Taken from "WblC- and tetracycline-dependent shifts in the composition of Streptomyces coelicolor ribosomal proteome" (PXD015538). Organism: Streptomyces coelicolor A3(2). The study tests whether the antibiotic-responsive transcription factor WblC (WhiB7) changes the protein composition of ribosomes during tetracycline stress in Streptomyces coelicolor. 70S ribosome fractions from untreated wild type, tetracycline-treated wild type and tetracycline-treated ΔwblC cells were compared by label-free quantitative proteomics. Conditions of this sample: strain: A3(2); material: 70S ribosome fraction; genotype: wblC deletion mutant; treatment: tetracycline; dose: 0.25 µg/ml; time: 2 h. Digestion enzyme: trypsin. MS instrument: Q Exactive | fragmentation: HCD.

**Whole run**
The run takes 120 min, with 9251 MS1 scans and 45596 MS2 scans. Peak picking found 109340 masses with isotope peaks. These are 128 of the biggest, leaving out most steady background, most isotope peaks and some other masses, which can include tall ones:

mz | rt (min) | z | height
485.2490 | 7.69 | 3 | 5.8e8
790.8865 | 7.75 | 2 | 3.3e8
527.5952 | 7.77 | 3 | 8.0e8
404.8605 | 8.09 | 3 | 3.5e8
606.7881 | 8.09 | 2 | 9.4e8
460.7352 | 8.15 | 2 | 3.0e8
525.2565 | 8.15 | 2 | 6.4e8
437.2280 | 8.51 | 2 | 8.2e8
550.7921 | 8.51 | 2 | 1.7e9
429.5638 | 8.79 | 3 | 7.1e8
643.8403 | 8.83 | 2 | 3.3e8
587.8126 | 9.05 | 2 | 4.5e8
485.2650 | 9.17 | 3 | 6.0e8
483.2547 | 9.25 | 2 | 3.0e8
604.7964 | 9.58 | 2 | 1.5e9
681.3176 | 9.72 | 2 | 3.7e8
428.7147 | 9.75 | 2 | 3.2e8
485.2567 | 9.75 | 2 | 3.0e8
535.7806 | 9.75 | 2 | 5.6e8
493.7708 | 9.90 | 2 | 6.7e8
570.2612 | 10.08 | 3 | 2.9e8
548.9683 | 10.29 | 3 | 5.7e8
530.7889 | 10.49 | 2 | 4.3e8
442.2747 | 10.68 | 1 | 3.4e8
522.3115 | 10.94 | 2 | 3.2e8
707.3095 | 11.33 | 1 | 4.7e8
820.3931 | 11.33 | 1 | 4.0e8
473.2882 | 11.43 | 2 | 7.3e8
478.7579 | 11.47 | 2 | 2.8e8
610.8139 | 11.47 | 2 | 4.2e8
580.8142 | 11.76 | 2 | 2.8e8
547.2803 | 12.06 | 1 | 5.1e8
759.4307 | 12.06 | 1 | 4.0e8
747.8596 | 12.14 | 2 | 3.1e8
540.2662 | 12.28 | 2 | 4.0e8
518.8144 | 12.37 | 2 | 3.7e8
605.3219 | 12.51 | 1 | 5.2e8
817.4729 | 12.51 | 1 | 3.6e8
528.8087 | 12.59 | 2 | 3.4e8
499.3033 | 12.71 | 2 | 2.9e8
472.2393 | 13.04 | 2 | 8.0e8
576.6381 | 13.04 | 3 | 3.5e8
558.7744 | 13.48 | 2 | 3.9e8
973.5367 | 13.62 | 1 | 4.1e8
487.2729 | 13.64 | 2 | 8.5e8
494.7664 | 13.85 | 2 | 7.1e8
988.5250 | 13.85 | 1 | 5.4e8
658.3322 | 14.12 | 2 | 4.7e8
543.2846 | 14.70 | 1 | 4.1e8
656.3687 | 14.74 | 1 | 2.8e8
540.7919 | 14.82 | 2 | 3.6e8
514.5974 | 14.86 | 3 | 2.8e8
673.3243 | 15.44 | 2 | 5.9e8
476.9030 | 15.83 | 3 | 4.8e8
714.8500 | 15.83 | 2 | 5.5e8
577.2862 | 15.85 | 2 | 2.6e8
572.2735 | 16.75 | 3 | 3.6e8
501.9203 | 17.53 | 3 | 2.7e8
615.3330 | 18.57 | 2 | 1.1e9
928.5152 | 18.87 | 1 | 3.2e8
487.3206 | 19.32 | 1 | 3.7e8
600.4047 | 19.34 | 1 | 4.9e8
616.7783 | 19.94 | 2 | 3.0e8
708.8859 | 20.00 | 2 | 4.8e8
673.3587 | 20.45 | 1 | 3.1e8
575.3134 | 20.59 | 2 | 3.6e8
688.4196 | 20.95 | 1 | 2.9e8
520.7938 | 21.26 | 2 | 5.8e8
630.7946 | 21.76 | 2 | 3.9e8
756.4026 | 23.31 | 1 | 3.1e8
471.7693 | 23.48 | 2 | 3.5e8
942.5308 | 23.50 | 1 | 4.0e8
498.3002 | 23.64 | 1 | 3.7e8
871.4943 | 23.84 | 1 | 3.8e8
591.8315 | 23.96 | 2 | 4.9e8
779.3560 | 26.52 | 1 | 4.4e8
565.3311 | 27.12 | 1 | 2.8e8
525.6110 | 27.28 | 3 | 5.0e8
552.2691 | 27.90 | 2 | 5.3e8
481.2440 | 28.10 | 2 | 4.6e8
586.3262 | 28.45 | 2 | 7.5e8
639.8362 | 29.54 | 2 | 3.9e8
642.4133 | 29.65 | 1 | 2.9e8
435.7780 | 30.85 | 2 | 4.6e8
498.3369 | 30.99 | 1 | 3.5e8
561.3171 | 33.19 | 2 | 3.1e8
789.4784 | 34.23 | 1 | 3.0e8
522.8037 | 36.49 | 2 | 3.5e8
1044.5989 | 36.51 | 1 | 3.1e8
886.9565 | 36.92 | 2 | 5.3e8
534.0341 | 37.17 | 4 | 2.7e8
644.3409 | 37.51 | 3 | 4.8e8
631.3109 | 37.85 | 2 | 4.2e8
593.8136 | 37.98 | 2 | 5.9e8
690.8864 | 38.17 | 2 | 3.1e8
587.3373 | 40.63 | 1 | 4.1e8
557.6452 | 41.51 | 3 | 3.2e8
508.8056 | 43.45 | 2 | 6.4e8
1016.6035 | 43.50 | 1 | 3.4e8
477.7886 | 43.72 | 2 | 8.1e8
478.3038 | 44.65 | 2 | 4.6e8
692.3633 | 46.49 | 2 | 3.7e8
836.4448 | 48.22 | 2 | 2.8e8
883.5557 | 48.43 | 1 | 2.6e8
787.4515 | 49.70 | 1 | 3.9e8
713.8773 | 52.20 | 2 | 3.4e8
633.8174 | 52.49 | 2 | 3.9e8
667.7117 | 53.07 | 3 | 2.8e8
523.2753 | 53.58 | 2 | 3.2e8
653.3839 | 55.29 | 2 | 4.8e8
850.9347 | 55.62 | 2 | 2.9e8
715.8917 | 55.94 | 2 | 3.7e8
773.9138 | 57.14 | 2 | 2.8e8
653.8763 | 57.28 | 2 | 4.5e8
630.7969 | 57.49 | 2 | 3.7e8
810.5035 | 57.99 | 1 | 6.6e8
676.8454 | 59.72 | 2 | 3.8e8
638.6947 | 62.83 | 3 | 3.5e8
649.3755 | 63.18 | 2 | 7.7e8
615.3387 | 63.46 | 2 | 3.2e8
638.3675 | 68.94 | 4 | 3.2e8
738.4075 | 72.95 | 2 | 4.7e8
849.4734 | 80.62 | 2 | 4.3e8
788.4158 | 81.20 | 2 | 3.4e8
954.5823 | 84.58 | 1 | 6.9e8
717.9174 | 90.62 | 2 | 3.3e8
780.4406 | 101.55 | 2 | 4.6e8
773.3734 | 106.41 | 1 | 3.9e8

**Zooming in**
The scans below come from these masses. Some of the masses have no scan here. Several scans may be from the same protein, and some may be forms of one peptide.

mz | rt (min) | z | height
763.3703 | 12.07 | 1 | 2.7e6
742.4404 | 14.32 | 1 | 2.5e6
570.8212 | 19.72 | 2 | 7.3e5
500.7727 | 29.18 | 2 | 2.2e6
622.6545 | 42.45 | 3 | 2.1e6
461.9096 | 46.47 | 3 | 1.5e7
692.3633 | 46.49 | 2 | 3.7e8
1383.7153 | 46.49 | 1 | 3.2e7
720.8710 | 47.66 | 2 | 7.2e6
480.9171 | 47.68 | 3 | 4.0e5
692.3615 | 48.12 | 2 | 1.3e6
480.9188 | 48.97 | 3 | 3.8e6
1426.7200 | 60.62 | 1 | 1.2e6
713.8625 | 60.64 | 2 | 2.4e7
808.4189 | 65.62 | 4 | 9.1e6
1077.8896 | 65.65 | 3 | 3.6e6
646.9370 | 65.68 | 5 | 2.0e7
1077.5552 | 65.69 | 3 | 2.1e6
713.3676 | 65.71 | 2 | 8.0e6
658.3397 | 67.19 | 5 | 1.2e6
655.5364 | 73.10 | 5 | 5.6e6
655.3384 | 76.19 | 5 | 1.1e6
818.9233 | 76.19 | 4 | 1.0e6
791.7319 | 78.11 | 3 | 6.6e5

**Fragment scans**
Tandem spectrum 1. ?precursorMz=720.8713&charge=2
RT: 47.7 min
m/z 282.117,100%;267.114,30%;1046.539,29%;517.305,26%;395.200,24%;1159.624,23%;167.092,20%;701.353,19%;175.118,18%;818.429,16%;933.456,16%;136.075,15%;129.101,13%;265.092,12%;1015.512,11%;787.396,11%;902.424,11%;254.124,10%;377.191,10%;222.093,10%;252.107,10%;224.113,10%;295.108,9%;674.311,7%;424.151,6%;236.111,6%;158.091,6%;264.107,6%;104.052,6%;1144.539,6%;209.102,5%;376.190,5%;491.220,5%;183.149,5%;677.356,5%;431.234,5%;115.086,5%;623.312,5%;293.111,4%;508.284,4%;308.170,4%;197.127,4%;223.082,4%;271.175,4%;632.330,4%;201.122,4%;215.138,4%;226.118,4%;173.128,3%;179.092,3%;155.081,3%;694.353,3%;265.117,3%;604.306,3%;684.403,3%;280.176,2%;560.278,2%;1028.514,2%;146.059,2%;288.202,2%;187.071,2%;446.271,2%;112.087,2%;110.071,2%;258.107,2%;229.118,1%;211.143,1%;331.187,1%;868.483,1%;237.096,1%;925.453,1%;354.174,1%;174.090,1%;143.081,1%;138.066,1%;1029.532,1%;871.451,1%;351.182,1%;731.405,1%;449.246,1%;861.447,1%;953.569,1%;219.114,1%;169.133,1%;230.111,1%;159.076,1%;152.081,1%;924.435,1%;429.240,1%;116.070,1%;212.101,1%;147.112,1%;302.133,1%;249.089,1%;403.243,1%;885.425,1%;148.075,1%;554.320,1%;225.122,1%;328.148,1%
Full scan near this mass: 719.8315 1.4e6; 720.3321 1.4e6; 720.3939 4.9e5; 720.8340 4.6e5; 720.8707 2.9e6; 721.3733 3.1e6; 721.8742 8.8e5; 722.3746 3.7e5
Hits:
- SH(cam)LLDSVDAASLR - likely
- (cam)-SHLLDSVDAASLR - unlikely
Peak labels (best match): 110.071 imm(H), 112.087 imm(R-NH3), 115.086 int AA-CO, 143.081 int AA, 158.091 y1-NH3, 159.076 int AS, 173.128 int SL-CO, 175.118 y1, 187.071 int DA, 201.122 int SL, 212.101 int AAS-H2O, 229.118 int LD, 230.111 int AAS, 254.124 a2, 258.107 int DAA, 264.107 b2-H2O, 271.175 y2-NH3, 280.176 int H(cam)L-CO, 282.117 b2, 288.202 y2, 302.133 int DSV, 308.170 int H(cam)L, 377.191 b3-H2O, 395.200 b3, 429.240 y4-NH3, 446.271 y4, 508.284 b4, 517.305 y5, 623.312 b5, 632.330 y6, 677.356 y12++, 731.405 y7, 818.429 y8, 924.435 b8, 933.456 y9, 1046.539 y10, 1159.624 y11

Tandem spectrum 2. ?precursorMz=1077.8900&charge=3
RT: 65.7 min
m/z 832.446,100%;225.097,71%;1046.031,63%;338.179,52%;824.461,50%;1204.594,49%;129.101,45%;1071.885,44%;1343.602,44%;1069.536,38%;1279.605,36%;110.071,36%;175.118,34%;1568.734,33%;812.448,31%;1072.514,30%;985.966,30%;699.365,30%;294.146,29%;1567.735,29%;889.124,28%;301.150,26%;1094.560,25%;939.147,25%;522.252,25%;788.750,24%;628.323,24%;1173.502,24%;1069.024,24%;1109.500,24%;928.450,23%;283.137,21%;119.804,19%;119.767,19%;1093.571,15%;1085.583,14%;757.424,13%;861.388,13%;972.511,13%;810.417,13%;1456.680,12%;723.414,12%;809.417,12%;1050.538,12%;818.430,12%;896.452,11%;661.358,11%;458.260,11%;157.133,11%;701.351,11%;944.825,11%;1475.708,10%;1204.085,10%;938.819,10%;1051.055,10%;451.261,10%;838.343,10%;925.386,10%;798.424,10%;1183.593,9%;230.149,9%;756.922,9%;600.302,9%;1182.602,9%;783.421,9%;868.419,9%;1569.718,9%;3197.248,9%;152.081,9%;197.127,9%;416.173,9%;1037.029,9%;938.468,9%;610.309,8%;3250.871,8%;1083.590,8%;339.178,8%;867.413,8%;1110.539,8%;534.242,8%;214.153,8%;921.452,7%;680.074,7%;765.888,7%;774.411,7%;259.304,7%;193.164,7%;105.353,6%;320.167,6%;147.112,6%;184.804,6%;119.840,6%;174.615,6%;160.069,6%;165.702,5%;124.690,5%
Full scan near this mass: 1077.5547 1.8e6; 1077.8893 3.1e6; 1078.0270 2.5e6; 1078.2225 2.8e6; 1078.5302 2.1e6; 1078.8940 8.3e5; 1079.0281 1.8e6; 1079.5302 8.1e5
Hits:
- SHLLDSVDAASLRSDVPAFRPGDTVNVHVR picked at isotope +1 - probable
Peak labels: 110.071 imm(H), 175.118 y1, 225.097 b2, 320.167 b3-H2O, 338.179 b3, 451.261 b4, 723.414 y6, 774.411 y14-NH3++, 824.461 y7, 832.446 y15++, 867.413 b8, 868.419 b8 iso1, 938.468 b9, 1069.536 b20++, 1071.885 prec-NH3+++, 1093.571 y10, 1182.602 y22++, 1204.085 b23++, 1204.594 b23++ iso1, 1567.735 b15, 1568.734 b15 iso1

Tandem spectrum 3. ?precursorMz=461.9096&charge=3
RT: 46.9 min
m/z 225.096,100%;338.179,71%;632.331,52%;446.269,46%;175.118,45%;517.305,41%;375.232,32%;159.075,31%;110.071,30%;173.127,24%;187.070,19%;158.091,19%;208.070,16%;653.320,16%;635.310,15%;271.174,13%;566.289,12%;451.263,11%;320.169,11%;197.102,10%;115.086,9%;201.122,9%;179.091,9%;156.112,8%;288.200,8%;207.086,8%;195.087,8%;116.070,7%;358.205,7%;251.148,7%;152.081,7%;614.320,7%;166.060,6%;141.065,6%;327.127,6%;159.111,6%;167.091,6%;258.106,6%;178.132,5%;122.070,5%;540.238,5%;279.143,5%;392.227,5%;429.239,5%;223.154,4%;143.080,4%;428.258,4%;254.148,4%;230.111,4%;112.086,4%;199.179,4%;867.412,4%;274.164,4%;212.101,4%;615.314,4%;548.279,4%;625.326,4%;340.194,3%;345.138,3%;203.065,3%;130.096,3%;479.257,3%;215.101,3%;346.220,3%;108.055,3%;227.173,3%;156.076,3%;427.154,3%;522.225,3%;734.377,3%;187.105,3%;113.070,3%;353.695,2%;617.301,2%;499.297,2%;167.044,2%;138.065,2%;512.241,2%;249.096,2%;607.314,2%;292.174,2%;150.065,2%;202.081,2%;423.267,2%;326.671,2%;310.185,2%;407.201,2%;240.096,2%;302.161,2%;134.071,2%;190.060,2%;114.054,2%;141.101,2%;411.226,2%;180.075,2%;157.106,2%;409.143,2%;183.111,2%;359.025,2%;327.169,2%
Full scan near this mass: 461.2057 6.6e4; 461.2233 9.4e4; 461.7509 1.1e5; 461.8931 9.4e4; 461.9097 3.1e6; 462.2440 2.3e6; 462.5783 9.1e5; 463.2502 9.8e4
Hits:
- SHLLDSVDAASLR - confident
Peak labels: 110.071 imm(H), 112.086 imm(R-NH3), 115.086 int AA-CO, 141.065 int AS-H2O, 143.080 int AA, 157.106 y1-H2O, 158.091 y1-NH3, 159.075 int AS, 159.111 int SV-CO, 173.127 int SL-CO, 175.118 y1, 183.111 int SL-H2O, 187.070 int DA, 187.105 int SV, 197.102 a2, 199.179 int LL-CO, 201.122 int SL, 203.065 int DS, 207.086 b2-H2O, 212.101 int AAS-H2O, 215.101 int VD, 223.154 int HL-CO, 225.096 b2, 227.173 int LL, 230.111 int AAS, 251.148 int HL, 258.106 int DAA, 271.174 y2-NH3, 288.200 y2, 310.185 a3, 320.169 b3-H2O, 338.179 b3, 345.138 int DAAS, 358.205 y3-NH3, 375.232 y3, 423.267 a4, 428.258 y4-H2O, 429.239 y4-NH3, 446.269 y4, 451.263 b4, 479.257 int HLLD, 499.297 y5-H2O, 517.305 y5, 548.279 b5-H2O, 566.289 b5, 614.320 y6-H2O, 625.326 a6, 632.331 y6, 635.310 b6-H2O, 653.320 b6, 734.377 b7-H2O, 867.412 b8

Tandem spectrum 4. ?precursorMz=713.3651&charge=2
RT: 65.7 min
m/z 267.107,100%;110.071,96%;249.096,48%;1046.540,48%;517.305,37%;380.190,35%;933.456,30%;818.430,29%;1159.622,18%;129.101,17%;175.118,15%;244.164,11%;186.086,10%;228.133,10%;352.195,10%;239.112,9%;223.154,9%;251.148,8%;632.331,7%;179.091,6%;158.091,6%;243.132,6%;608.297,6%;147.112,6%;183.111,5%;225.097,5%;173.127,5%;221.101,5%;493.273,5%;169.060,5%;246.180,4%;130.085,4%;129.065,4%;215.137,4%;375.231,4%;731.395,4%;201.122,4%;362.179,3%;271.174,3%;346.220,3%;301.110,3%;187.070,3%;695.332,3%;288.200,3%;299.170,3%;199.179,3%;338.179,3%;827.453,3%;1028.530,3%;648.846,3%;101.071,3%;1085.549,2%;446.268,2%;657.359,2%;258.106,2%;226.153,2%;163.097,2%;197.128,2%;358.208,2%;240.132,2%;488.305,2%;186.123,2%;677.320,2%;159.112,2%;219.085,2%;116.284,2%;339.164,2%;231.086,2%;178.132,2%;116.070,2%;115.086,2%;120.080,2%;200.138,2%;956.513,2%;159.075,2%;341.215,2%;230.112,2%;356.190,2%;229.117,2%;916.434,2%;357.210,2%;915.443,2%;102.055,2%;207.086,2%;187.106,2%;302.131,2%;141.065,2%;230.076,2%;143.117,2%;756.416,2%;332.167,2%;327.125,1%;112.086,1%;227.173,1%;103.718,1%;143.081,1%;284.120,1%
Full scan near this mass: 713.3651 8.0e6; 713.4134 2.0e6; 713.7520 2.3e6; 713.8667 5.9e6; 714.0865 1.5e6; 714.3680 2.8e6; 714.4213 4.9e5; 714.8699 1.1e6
Against scan 3, this peptide measures about 42.01 Da heavier. Shared peaks include scan 3's y1, y2, y3, y4, y5 and y6. Shifted by that mass: scan 3's b2 to 267.107, b3 to 380.190, b4 to 493.273, b5 to 608.297, b6 to 695.332.
Hits:
- (ac)-SHLLDSVDAASLR - confident
Peak labels: 102.055 a1, 110.071 imm(H), 112.086 imm(R-NH3), 115.086 int AA-CO, 141.065 int AS-H2O, 143.081 int AA, 158.091 y1-NH3, 159.075 int AS, 159.112 int SV-CO, 173.127 int SL-CO, 175.118 y1, 183.111 int SL-H2O, 187.070 int DA, 187.106 int SV, 199.179 int LL-CO, 201.122 int SL, 223.154 int HL-CO, 227.173 int LL, 229.117 int LD, 230.112 int AAS, 239.112 a2, 249.096 b2-H2O, 251.148 int HL, 258.106 int DAA, 267.107 b2, 271.174 y2-NH3, 284.120 int DSV-H2O, 288.200 y2, 302.131 int DSV, 339.164 b6-H2O++, 352.195 a3, 358.208 y3-NH3, 362.179 b3-H2O, 375.231 y3, 380.190 b3, 446.268 y4, 493.273 b4, 517.305 y5, 608.297 b5, 632.331 y6, 648.846 y12++, 677.320 b6-H2O, 695.332 b6, 731.395 y7, 818.430 y8, 915.443 y9-H2O, 916.434 y9-NH3, 933.456 y9, 1028.530 y10-H2O, 1046.540 y10, 1159.622 y11
Likely co-fragmented peptide: GAVLEEAVNDALPK [z=2] - 129.065 b2, 147.112 y1, 228.133 b3, 244.164 y2, 341.215 b4, 756.416 y7, 827.453 y8

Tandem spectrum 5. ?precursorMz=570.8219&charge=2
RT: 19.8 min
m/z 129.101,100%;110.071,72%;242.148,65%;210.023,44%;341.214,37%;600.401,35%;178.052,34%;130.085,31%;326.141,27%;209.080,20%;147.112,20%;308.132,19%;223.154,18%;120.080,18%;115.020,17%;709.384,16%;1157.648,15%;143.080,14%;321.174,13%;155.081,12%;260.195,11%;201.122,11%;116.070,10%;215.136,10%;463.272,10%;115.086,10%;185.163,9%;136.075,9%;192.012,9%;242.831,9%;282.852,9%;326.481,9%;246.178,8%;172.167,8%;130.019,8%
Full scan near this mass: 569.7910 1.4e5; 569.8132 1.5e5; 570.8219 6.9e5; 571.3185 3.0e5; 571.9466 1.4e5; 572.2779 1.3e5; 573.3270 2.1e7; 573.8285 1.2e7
Hits: none found

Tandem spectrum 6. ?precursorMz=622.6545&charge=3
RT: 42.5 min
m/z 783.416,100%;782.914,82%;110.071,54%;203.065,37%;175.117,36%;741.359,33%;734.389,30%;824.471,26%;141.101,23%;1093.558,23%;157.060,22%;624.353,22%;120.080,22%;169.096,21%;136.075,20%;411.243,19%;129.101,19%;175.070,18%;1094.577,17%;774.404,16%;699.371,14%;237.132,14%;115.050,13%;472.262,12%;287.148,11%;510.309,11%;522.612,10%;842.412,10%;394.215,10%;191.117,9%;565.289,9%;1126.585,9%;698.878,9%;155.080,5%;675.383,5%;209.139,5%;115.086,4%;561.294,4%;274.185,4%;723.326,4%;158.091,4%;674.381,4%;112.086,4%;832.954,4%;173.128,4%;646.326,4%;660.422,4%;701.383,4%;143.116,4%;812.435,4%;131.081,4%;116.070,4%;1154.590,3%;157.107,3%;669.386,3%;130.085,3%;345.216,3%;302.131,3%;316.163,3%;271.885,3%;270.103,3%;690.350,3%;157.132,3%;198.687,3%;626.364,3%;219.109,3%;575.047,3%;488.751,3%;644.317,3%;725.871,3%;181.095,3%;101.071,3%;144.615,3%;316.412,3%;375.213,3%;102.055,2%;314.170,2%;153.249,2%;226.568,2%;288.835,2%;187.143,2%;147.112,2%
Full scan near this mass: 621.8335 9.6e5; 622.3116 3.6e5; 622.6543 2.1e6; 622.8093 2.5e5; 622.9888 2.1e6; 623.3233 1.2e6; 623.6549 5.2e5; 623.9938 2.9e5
Hits:
- SDVPAFRPGDTVNVHVR - confident
Peak labels: 110.071 imm(H), 112.086 imm(R-NH3), 120.080 imm(F), 141.101 int PA-CO, 155.080 int PG, 157.107 y1-H2O, 158.091 y1-NH3, 169.096 int PA, 175.070 a2, 175.117 y1, 191.117 int AF-CO, 203.065 b2, 209.139 int VH-CO, 219.109 int AF, 237.132 int VH, 274.185 y2, 302.131 b3, 316.163 int PAF, 375.213 int AFR, 394.215 y3-NH3, 411.243 y3, 472.262 int PAFR, 510.309 y4, 624.353 y5, 690.350 y12-NH3++, 725.871 y13-NH3++, 734.389 y13++, 774.404 y14-NH3++, 782.914 y14++, 783.416 y14++ iso1, 824.471 y7, 1093.558 y10

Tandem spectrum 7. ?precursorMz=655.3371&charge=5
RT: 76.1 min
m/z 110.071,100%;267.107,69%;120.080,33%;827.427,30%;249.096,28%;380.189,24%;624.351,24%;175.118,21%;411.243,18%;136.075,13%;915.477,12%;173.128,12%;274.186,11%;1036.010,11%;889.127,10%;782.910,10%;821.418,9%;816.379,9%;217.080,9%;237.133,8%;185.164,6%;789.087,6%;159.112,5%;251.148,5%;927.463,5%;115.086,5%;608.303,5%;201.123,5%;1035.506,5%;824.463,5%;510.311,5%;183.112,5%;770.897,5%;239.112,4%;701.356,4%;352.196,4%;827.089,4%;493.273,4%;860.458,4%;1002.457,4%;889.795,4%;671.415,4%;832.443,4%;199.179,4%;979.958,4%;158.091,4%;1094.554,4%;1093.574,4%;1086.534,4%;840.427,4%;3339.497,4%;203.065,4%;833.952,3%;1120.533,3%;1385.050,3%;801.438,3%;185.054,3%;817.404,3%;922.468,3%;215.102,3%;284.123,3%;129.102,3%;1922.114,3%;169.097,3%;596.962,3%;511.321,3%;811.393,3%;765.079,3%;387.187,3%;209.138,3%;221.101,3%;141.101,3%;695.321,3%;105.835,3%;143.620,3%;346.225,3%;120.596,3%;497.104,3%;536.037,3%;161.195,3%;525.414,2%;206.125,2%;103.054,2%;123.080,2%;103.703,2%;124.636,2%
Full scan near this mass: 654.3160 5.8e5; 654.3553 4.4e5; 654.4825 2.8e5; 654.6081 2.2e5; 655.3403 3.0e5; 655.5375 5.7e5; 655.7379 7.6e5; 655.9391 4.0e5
Against scan 4, this peptide measures about 1846.93 Da heavier. The peaks in common include scan 4's b2, b3, b4, b5, b6 and y1.
Hits:
- (ac)-SHLLDSVDAASLRSDVPAFRPGDTVNVHVR - confident
Peak labels: 110.071 imm(H), 120.080 imm(F), 141.101 int PA-CO, 158.091 y1-NH3, 169.097 int PA, 173.128 int SL-CO, 175.118 y1, 183.112 int SL-H2O, 185.054 int DS-H2O, 201.123 int SL, 203.065 int DS, 206.125 y3++, 209.138 int VH-CO, 215.102 int VD, 217.080 int DT, 237.133 int VH, 239.112 a2, 249.096 b2-H2O, 251.148 int HL, 267.107 b2, 274.186 y2, 352.196 a3, 380.189 b3, 411.243 y3, 493.273 b4, 510.311 y4, 608.303 b5, 624.351 y5, 695.321 b6, 765.079 y21+++, 782.910 y14++, 824.463 y7, 827.089 y23+++, 832.443 y15++, 889.127 y25+++, 922.468 y8-NH3, 927.463 y26+++, 1093.574 y10, 1120.533 b11-H2O

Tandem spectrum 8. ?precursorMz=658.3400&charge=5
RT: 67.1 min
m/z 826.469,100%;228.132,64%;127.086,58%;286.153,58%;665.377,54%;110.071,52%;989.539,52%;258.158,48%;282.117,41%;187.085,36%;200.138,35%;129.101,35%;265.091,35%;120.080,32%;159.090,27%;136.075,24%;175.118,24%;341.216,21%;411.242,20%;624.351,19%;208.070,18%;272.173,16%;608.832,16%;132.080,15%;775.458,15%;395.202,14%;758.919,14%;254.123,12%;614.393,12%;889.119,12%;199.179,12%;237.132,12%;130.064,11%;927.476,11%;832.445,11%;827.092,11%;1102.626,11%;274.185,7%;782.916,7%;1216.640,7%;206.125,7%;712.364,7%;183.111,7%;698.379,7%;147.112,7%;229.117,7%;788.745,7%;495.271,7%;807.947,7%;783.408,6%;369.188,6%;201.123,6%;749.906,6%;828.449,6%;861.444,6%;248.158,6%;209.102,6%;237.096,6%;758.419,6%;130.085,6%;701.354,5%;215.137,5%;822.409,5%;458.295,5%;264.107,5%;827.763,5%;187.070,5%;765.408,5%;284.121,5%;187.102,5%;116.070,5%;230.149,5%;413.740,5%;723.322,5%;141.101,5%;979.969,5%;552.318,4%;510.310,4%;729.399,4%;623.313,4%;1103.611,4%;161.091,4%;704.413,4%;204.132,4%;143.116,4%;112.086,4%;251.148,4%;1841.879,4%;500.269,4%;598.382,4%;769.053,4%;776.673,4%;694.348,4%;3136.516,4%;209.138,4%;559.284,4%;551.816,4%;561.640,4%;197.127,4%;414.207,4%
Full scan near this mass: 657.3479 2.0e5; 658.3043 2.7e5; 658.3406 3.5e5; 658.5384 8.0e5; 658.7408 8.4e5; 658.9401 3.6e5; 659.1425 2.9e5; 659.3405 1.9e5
Hits:
- SH(cam)LLDSVDAASLRSDVPAFRPGDTVNVHVR - unlikely
- (cam)-SHLLDSVDAASLRSDVPAFRPGDTVNVHVR - unlikely
Peak labels (best match): 110.071 imm(H), 112.086 imm(R-NH3), 120.080 imm(F), 175.118 y1, 206.125 y3++, 254.123 a2, 264.107 b2-H2O, 274.185 y2, 282.117 b2, 395.202 b3, 411.242 y3, 510.310 y4, 623.313 b5, 624.351 y5, 782.916 y14++, 788.745 y22+++, 827.092 y23+++, 832.445 y15++, 889.119 y25+++, 927.476 y26+++

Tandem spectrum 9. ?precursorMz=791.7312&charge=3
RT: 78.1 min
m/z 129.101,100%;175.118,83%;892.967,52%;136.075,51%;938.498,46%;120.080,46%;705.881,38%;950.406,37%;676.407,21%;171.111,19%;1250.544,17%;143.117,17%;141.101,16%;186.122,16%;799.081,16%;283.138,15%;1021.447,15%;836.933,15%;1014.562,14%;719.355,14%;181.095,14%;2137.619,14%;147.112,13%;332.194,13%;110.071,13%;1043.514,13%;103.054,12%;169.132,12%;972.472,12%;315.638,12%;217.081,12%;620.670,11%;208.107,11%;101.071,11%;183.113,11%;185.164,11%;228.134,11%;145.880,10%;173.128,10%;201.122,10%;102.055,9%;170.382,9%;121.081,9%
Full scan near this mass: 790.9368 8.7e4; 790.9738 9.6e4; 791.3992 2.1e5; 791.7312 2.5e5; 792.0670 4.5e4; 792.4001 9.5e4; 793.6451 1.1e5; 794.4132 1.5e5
Hits: unknown

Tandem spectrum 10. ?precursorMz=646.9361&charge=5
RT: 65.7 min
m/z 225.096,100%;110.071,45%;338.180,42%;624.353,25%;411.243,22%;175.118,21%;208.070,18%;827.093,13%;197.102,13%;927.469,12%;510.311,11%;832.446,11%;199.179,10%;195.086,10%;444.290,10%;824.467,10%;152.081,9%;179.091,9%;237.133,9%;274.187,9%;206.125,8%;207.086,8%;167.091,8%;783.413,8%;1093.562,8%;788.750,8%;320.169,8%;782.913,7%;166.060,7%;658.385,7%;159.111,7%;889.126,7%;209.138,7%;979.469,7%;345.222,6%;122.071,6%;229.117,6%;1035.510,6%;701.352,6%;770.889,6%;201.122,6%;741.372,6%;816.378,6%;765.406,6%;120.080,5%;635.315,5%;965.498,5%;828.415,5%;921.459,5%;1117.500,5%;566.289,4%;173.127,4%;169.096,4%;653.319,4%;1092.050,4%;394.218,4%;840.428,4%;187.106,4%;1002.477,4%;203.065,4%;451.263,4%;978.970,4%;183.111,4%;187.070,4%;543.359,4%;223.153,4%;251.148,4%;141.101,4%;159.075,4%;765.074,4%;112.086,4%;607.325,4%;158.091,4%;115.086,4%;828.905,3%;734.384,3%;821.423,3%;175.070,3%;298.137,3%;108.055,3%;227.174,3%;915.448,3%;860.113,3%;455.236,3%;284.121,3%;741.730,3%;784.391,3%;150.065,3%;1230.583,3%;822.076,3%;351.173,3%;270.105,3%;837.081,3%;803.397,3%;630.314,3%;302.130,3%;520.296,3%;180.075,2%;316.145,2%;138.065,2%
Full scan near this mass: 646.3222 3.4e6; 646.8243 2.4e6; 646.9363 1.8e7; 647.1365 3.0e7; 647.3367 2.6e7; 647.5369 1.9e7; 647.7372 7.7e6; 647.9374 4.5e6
Against scan 7, this peptide measures about 42.00 Da lighter. Shared peaks include that scan's y7, y10, y14++, y15++, y21+++, y23+++, y25+++ and y26+++. Moved by the same mass: scan 7's b2 to 225.096, b3 to 338.180, b4 to 451.263, b5 to 566.289, b6 to 653.319.
Hits:
- SHLLDSVDAASLRSDVPAFRPGDTVNVHVR - confident
Peak labels: 110.071 imm(H), 112.086 imm(R-NH3), 120.080 imm(F), 141.101 int PA-CO, 158.091 y1-NH3, 159.075 int AS, 159.111 int SV-CO, 169.096 int PA, 173.127 int SL-CO, 175.070 int DS-CO, 175.118 y1, 183.111 int SL-H2O, 187.070 int DA, 187.106 int SV, 197.102 a2, 199.179 int LL-CO, 201.122 int SL, 203.065 int DS, 206.125 y3++, 207.086 b2-H2O, 209.138 int VH-CO, 223.153 int HL-CO, 225.096 b2, 227.174 int LL, 229.117 int LD, 237.133 int VH, 251.148 int HL, 270.105 int PGD, 274.187 y2, 284.121 int DSV-H2O, 302.130 int DSV, 320.169 b3-H2O, 338.180 b3, 351.173 int NVH, 394.218 y3-NH3, 411.243 y3, 451.263 b4, 510.311 y4, 566.289 b5, 607.325 y5-NH3, 624.353 y5, 635.315 b6-H2O, 653.319 b6, 734.384 y13++, 765.074 y21+++, 765.406 y21+++ iso1, 782.913 y14++, 783.413 y14++ iso1, 784.391 b15++, 788.750 y22+++, 824.467 y7, 827.093 y23+++, 832.446 y15++, 860.113 y24+++, 889.126 y25+++, 927.469 y26+++, 1093.562 y10

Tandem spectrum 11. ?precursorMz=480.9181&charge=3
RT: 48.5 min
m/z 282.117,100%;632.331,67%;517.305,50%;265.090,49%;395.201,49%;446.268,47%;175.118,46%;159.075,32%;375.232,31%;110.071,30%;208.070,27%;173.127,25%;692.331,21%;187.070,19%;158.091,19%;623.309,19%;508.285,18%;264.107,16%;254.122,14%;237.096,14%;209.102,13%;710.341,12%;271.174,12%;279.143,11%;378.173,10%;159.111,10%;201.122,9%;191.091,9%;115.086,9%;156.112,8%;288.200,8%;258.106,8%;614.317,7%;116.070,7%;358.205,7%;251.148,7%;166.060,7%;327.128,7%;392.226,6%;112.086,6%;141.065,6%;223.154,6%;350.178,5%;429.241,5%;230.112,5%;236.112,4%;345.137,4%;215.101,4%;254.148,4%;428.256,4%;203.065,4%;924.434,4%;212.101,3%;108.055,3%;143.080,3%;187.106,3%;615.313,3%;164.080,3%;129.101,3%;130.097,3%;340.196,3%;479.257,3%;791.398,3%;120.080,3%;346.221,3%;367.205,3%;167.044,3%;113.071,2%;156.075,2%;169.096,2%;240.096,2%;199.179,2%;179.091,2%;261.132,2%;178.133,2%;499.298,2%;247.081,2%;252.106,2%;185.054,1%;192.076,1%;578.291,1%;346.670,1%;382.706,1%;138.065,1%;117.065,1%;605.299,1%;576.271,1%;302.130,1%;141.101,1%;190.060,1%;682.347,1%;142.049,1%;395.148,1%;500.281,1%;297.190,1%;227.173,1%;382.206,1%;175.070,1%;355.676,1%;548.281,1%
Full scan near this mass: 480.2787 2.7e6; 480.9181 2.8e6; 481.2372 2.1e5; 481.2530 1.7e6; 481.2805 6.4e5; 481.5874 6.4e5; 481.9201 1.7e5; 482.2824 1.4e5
Relative to scan 3, this peptide measures about 57.03 Da heavier. Recurring here: scan 3's y1, y2, y3, y4, y5 and y6. Shifted by that mass: scan 3's b2 to 282.117, b3 to 395.201, b4 to 508.285, b5 to 623.309, b6 to 710.341.
Hits:
- (cam)-SHLLDSVDAASLR - likely
- SH(cam)LLDSVDAASLR - unlikely
Peak labels (best match): 110.071 imm(H), 112.086 imm(R-NH3), 115.086 int AA-CO, 117.065 a1, 141.065 int AS-H2O, 143.080 int AA, 158.091 y1-NH3, 159.075 int AS, 159.111 int SV-CO, 169.096 int SV-H2O, 173.127 int SL-CO, 175.070 int DS-CO, 175.118 y1, 185.054 int DS-H2O, 187.070 int DA, 187.106 int SV, 199.179 int LL-CO, 201.122 int SL, 203.065 int DS, 212.101 int AAS-H2O, 215.101 int VD, 223.154 int HL-CO, 227.173 int LL, 230.112 int AAS, 251.148 int HL, 254.122 a2, 258.106 int DAA, 264.107 b2-H2O, 271.174 y2-NH3, 282.117 b2, 288.200 y2, 302.130 int DSV, 345.137 int DAAS, 346.670 b6-H2O++, 355.676 b6++, 358.205 y3-NH3, 367.205 a3, 375.232 y3, 395.201 b3, 428.256 y4-H2O, 429.241 y4-NH3, 446.268 y4, 479.257 int HLLD, 499.298 y5-H2O, 500.281 y5-NH3, 508.285 b4, 517.305 y5, 605.299 b5-H2O, 614.317 y6-H2O, 623.309 b5, 632.331 y6, 682.347 a6, 692.331 b6-H2O, 710.341 b6, 791.398 b7-H2O, 924.434 b8

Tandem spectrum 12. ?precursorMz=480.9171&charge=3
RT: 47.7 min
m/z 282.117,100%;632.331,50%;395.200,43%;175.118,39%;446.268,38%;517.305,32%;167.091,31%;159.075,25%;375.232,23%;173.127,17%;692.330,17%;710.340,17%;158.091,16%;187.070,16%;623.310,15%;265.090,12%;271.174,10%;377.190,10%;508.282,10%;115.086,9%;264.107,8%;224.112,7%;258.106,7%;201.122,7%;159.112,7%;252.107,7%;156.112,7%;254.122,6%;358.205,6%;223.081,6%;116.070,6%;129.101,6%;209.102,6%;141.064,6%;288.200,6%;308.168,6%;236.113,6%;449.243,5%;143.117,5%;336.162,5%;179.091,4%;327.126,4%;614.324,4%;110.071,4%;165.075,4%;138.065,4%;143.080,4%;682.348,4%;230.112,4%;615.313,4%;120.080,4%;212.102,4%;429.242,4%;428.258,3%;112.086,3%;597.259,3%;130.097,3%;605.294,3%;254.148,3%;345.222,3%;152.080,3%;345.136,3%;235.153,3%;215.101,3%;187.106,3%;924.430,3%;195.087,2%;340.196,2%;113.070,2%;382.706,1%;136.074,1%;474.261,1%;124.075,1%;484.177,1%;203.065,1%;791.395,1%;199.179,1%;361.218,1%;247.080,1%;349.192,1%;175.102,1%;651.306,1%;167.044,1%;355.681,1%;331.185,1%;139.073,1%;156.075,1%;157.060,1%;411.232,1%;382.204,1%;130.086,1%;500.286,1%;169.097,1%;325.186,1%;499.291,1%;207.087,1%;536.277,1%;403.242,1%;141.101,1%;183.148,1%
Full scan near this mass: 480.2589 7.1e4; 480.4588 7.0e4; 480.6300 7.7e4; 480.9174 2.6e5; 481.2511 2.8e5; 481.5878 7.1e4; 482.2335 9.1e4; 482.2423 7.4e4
Relative to scan 3, the neutral mass is about 57.02 Da heavier. Recurring here: scan 3's y1, y2, y3, y4, y5 and y6. Moved by the same mass: that scan's b2 to 282.117, b3 to 395.200, b4 to 508.282, b5 to 623.310, b6 to 710.340.
Hits:
- (cam)-SHLLDSVDAASLR - possible
- SH(cam)LLDSVDAASLR - unlikely
Peak labels (best match): 110.071 imm(H), 112.086 imm(R-NH3), 115.086 int AA-CO, 141.064 int AS-H2O, 143.080 int AA, 158.091 y1-NH3, 159.075 int AS, 159.112 int SV-CO, 169.097 int SV-H2O, 173.127 int SL-CO, 175.118 y1, 187.070 int DA, 187.106 int SV, 201.122 int SL, 203.065 int DS, 212.102 int AAS-H2O, 215.101 int VD, 230.112 int AAS, 254.122 a2, 258.106 int DAA, 264.107 b2-H2O, 271.174 y2-NH3, 282.117 b2, 288.200 y2, 345.136 int DAAS, 358.205 y3-NH3, 375.232 y3, 377.190 b3-H2O, 395.200 b3, 428.258 y4-H2O, 429.242 y4-NH3, 446.268 y4, 499.291 y5-H2O, 508.282 b4, 517.305 y5, 605.294 b5-H2O, 614.324 y6-H2O, 623.310 b5, 632.331 y6, 682.348 a6, 692.330 b6-H2O, 710.340 b6, 791.395 b7-H2O, 924.430 b8

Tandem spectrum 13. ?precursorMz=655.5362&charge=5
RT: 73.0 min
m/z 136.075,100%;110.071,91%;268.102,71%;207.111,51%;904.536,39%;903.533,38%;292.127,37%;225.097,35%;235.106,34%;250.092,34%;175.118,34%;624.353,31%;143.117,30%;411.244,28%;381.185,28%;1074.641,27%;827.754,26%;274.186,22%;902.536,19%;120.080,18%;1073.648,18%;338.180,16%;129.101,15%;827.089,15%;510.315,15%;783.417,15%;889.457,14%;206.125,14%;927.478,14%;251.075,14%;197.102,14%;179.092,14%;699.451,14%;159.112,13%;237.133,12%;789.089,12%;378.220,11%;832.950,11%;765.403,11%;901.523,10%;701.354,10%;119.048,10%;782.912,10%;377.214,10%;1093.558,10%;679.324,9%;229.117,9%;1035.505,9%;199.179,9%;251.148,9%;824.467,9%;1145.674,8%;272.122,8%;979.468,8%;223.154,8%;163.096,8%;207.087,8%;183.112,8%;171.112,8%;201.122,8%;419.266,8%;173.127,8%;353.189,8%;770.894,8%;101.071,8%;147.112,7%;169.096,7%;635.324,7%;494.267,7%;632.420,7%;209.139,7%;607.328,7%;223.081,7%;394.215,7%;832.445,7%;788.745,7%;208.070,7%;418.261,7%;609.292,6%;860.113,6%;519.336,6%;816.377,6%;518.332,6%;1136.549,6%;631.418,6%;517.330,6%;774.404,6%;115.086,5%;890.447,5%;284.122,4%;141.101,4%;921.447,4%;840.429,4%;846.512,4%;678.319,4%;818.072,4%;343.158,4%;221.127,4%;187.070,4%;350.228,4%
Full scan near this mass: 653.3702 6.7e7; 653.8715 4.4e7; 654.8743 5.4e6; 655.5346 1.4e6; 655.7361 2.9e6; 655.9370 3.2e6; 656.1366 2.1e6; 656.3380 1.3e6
Compared with scan 10, the neutral mass is about 43.00 Da heavier. Shared peaks include that scan's y7, y10, y14++, y15++, y22+++, y23+++, y24+++ and y26+++. Shifted by that mass: scan 10's b2 to 268.102, b3 to 381.185, b4 to 494.267, b5 to 609.292.
Hits:
- (carb)-SHLLDSVDAASLRSDVPAFRPGDTVNVHVR - likely
Peak labels: 110.071 imm(H), 120.080 imm(F), 175.118 y1, 206.125 y3++, 250.092 b2-H2O, 268.102 b2, 274.186 y2, 353.189 a3, 381.185 b3, 394.215 y3-NH3, 411.244 y3, 494.267 b4, 510.315 y4, 607.328 y5-NH3, 609.292 b5, 624.353 y5, 678.319 b6-H2O, 774.404 y14-NH3++, 782.912 y14++, 783.417 y14++ iso1, 788.745 y22+++, 824.467 y7, 827.089 y23+++, 832.445 y15++, 832.950 y15++ iso1, 860.113 y24+++, 927.478 y26+++, 1093.558 y10

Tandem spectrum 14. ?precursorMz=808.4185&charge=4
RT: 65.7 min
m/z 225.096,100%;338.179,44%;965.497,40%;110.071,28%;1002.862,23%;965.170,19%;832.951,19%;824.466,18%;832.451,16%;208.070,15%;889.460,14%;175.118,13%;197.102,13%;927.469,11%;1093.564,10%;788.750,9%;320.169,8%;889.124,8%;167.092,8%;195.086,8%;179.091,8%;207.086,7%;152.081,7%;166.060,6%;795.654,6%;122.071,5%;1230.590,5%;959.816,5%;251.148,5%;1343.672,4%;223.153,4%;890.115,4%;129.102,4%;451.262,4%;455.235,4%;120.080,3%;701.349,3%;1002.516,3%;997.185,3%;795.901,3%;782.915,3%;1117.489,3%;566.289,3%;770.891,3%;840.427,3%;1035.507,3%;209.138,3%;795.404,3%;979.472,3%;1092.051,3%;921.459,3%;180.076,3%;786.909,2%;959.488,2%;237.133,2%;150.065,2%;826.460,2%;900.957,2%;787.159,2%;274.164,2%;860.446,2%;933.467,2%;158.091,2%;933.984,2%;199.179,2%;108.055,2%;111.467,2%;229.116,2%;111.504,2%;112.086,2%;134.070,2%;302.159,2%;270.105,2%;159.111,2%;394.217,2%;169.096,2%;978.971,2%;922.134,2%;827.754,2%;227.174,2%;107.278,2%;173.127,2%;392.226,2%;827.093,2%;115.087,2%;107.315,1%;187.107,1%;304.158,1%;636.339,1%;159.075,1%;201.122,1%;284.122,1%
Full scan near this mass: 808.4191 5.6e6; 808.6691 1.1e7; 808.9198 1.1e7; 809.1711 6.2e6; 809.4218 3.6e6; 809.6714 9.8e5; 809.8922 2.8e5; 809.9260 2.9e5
Same neutral mass as scan 10, in a different charge state and at about the same time. Shared peaks include that scan's y7, y10, y14++, y15++, y22+++, y23+++, y25+++ and y26+++.
Hits:
- SHLLDSVDAASLRSDVPAFRPGDTVNVHVR - probable
Peak labels: 110.071 imm(H), 112.086 imm(R-NH3), 120.080 imm(F), 158.091 y1-NH3, 159.075 int AS, 159.111 int SV-CO, 169.096 int PA, 173.127 int SL-CO, 175.118 y1, 187.107 int SV, 197.102 a2, 199.179 int LL-CO, 201.122 int SL, 207.086 b2-H2O, 209.138 int VH-CO, 223.153 int HL-CO, 225.096 b2, 227.174 int LL, 229.116 int LD, 237.133 int VH, 251.148 int HL, 270.105 int PGD, 320.169 b3-H2O, 338.179 b3, 394.217 y3-NH3, 451.262 b4, 566.289 b5, 782.915 y14++, 788.750 y22+++, 824.466 y7, 827.093 y23+++, 832.451 y15++, 832.951 y15++ iso1, 889.124 y25+++, 889.460 y25+++ iso1, 927.469 y26+++, 965.170 y27+++, 965.497 y27+++ iso1, 1002.516 y18-H2O++, 1002.862 y28+++, 1093.564 y10

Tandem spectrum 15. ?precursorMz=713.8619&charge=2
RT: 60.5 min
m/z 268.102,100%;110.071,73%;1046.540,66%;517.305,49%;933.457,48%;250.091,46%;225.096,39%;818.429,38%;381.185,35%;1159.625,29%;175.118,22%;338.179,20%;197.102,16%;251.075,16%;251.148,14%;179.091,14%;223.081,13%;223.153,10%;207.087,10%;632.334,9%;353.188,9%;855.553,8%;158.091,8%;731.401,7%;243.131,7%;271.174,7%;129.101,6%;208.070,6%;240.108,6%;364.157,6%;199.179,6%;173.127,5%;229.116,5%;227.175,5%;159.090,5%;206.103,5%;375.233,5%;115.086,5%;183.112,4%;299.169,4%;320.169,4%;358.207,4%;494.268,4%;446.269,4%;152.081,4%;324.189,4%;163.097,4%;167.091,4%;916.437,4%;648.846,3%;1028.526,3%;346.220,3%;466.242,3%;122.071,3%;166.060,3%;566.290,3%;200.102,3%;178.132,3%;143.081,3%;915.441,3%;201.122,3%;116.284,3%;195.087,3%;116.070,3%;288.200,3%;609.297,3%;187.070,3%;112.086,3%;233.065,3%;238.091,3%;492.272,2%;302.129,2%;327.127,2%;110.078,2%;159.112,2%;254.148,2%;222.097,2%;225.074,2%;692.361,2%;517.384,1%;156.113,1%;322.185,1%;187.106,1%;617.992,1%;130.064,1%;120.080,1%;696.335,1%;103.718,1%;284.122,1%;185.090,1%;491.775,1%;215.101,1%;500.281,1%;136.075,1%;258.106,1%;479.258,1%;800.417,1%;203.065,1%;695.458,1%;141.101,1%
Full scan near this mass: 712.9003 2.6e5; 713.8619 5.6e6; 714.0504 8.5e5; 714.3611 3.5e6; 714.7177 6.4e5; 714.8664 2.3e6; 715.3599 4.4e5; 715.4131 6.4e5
Relative to scan 3, the neutral mass is about 43.00 Da heavier. Recurring here: scan 3's y1, y2, y3, y4, y5 and y6. Moved by the same mass: that scan's b2 to 268.102, b3 to 381.185, b4 to 494.268, b5 to 609.297.
Hits:
- (carb)-SHLLDSVDAASLR - probable
Peak labels: 110.071 imm(H), 112.086 imm(R-NH3), 115.086 int AA-CO, 143.081 int AA, 158.091 y1-NH3, 159.112 int SV-CO, 173.127 int SL-CO, 175.118 y1, 183.112 int SL-H2O, 187.070 int DA, 187.106 int SV, 199.179 int LL-CO, 201.122 int SL, 203.065 int DS, 215.101 int VD, 223.153 int HL-CO, 227.175 int LL, 229.116 int LD, 240.108 a2, 250.091 b2-H2O, 251.148 int HL, 258.106 int DAA, 268.102 b2, 271.174 y2-NH3, 288.200 y2, 353.188 a3, 358.207 y3-NH3, 375.233 y3, 381.185 b3, 446.269 y4, 479.258 int HLLD, 494.268 b4, 500.281 y5-NH3, 517.305 y5, 609.297 b5, 632.334 y6, 648.846 y12++, 731.401 y7, 800.417 y8-H2O, 818.429 y8, 915.441 y9-H2O, 916.437 y9-NH3, 933.457 y9, 1028.526 y10-H2O, 1046.540 y10, 1159.625 y11

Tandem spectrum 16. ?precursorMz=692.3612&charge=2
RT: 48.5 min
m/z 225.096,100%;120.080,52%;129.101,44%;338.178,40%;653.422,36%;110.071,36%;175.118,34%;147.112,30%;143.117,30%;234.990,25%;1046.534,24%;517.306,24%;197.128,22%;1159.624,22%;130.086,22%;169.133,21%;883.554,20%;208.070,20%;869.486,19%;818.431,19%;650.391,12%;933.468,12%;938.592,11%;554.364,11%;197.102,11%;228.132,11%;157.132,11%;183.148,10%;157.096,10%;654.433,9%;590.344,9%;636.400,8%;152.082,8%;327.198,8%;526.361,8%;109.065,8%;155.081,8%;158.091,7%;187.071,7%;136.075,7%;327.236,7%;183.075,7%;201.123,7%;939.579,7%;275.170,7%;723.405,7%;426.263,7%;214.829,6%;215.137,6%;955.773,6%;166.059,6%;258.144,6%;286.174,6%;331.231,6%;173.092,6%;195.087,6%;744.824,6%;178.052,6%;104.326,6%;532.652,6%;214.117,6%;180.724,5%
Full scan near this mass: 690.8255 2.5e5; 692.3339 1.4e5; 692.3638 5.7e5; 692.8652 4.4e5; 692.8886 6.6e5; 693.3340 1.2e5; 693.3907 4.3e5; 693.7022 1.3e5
Same neutral mass as scan 3, at another charge, but 2 min later. Recurring here: scan 3's b2, b3, y1 and y5.
Hits:
- SHLLDSVDAASLR - confident
Peak labels: 110.071 imm(H), 158.091 y1-NH3, 175.118 y1, 197.102 a2, 225.096 b2, 338.178 b3, 517.306 y5, 818.431 y8, 1046.534 y10, 1159.624 y11

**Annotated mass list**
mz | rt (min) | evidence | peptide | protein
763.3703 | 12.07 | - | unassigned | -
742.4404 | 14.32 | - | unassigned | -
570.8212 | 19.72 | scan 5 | unassigned | -
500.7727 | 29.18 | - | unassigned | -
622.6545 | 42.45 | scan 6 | SDVPAFRPGDTVNVHVR | rplS
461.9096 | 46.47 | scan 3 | SHLLDSVDAASLR | rplS
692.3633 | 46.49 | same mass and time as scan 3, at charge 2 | SHLLDSVDAASLR | rplS
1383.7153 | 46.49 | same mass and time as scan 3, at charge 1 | SHLLDSVDAASLR | rplS
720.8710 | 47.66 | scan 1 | SH(cam)LLDSVDAASLR (uncertain) | rplS, if the peptide is right
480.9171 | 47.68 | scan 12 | (cam)-SHLLDSVDAASLR (uncertain) | rplS, if the peptide is right
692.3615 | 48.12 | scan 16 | SHLLDSVDAASLR | rplS
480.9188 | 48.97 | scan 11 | (cam)-SHLLDSVDAASLR (uncertain) | rplS, if the peptide is right
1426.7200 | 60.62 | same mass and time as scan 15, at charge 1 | (carb)-SHLLDSVDAASLR | rplS
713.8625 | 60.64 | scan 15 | (carb)-SHLLDSVDAASLR | rplS
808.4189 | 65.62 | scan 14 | SHLLDSVDAASLRSDVPAFRPGDTVNVHVR | rplS
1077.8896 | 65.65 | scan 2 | SHLLDSVDAASLRSDVPAFRPGDTVNVHVR picked at isotope +1 | rplS
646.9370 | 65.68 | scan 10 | SHLLDSVDAASLRSDVPAFRPGDTVNVHVR | rplS
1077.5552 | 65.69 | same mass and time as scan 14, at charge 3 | SHLLDSVDAASLRSDVPAFRPGDTVNVHVR | rplS
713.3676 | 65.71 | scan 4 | (ac)-SHLLDSVDAASLR | rplS
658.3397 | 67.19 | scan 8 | SH(cam)LLDSVDAASLRSDVPAFRPGDTVNVHVR (only a guess) | rplS, if the peptide is right
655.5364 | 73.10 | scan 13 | (carb)-SHLLDSVDAASLRSDVPAFRPGDTVNVHVR (uncertain) | rplS, if the peptide is right
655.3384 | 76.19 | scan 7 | (ac)-SHLLDSVDAASLRSDVPAFRPGDTVNVHVR | rplS
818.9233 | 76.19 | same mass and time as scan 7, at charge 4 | (ac)-SHLLDSVDAASLRSDVPAFRPGDTVNVHVR | rplS
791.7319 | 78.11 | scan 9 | unassigned | -

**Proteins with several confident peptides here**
- Scans 2, 3, 4, 6, 7, 10, 14, 15 and 16: 3 peptides of Large ribosomal subunit protein bL19 (rplS, P0A477). These scans cover residues 2-31 of its 116 residues. Scans 1, 8, 11, 12 and 13 may belong here too.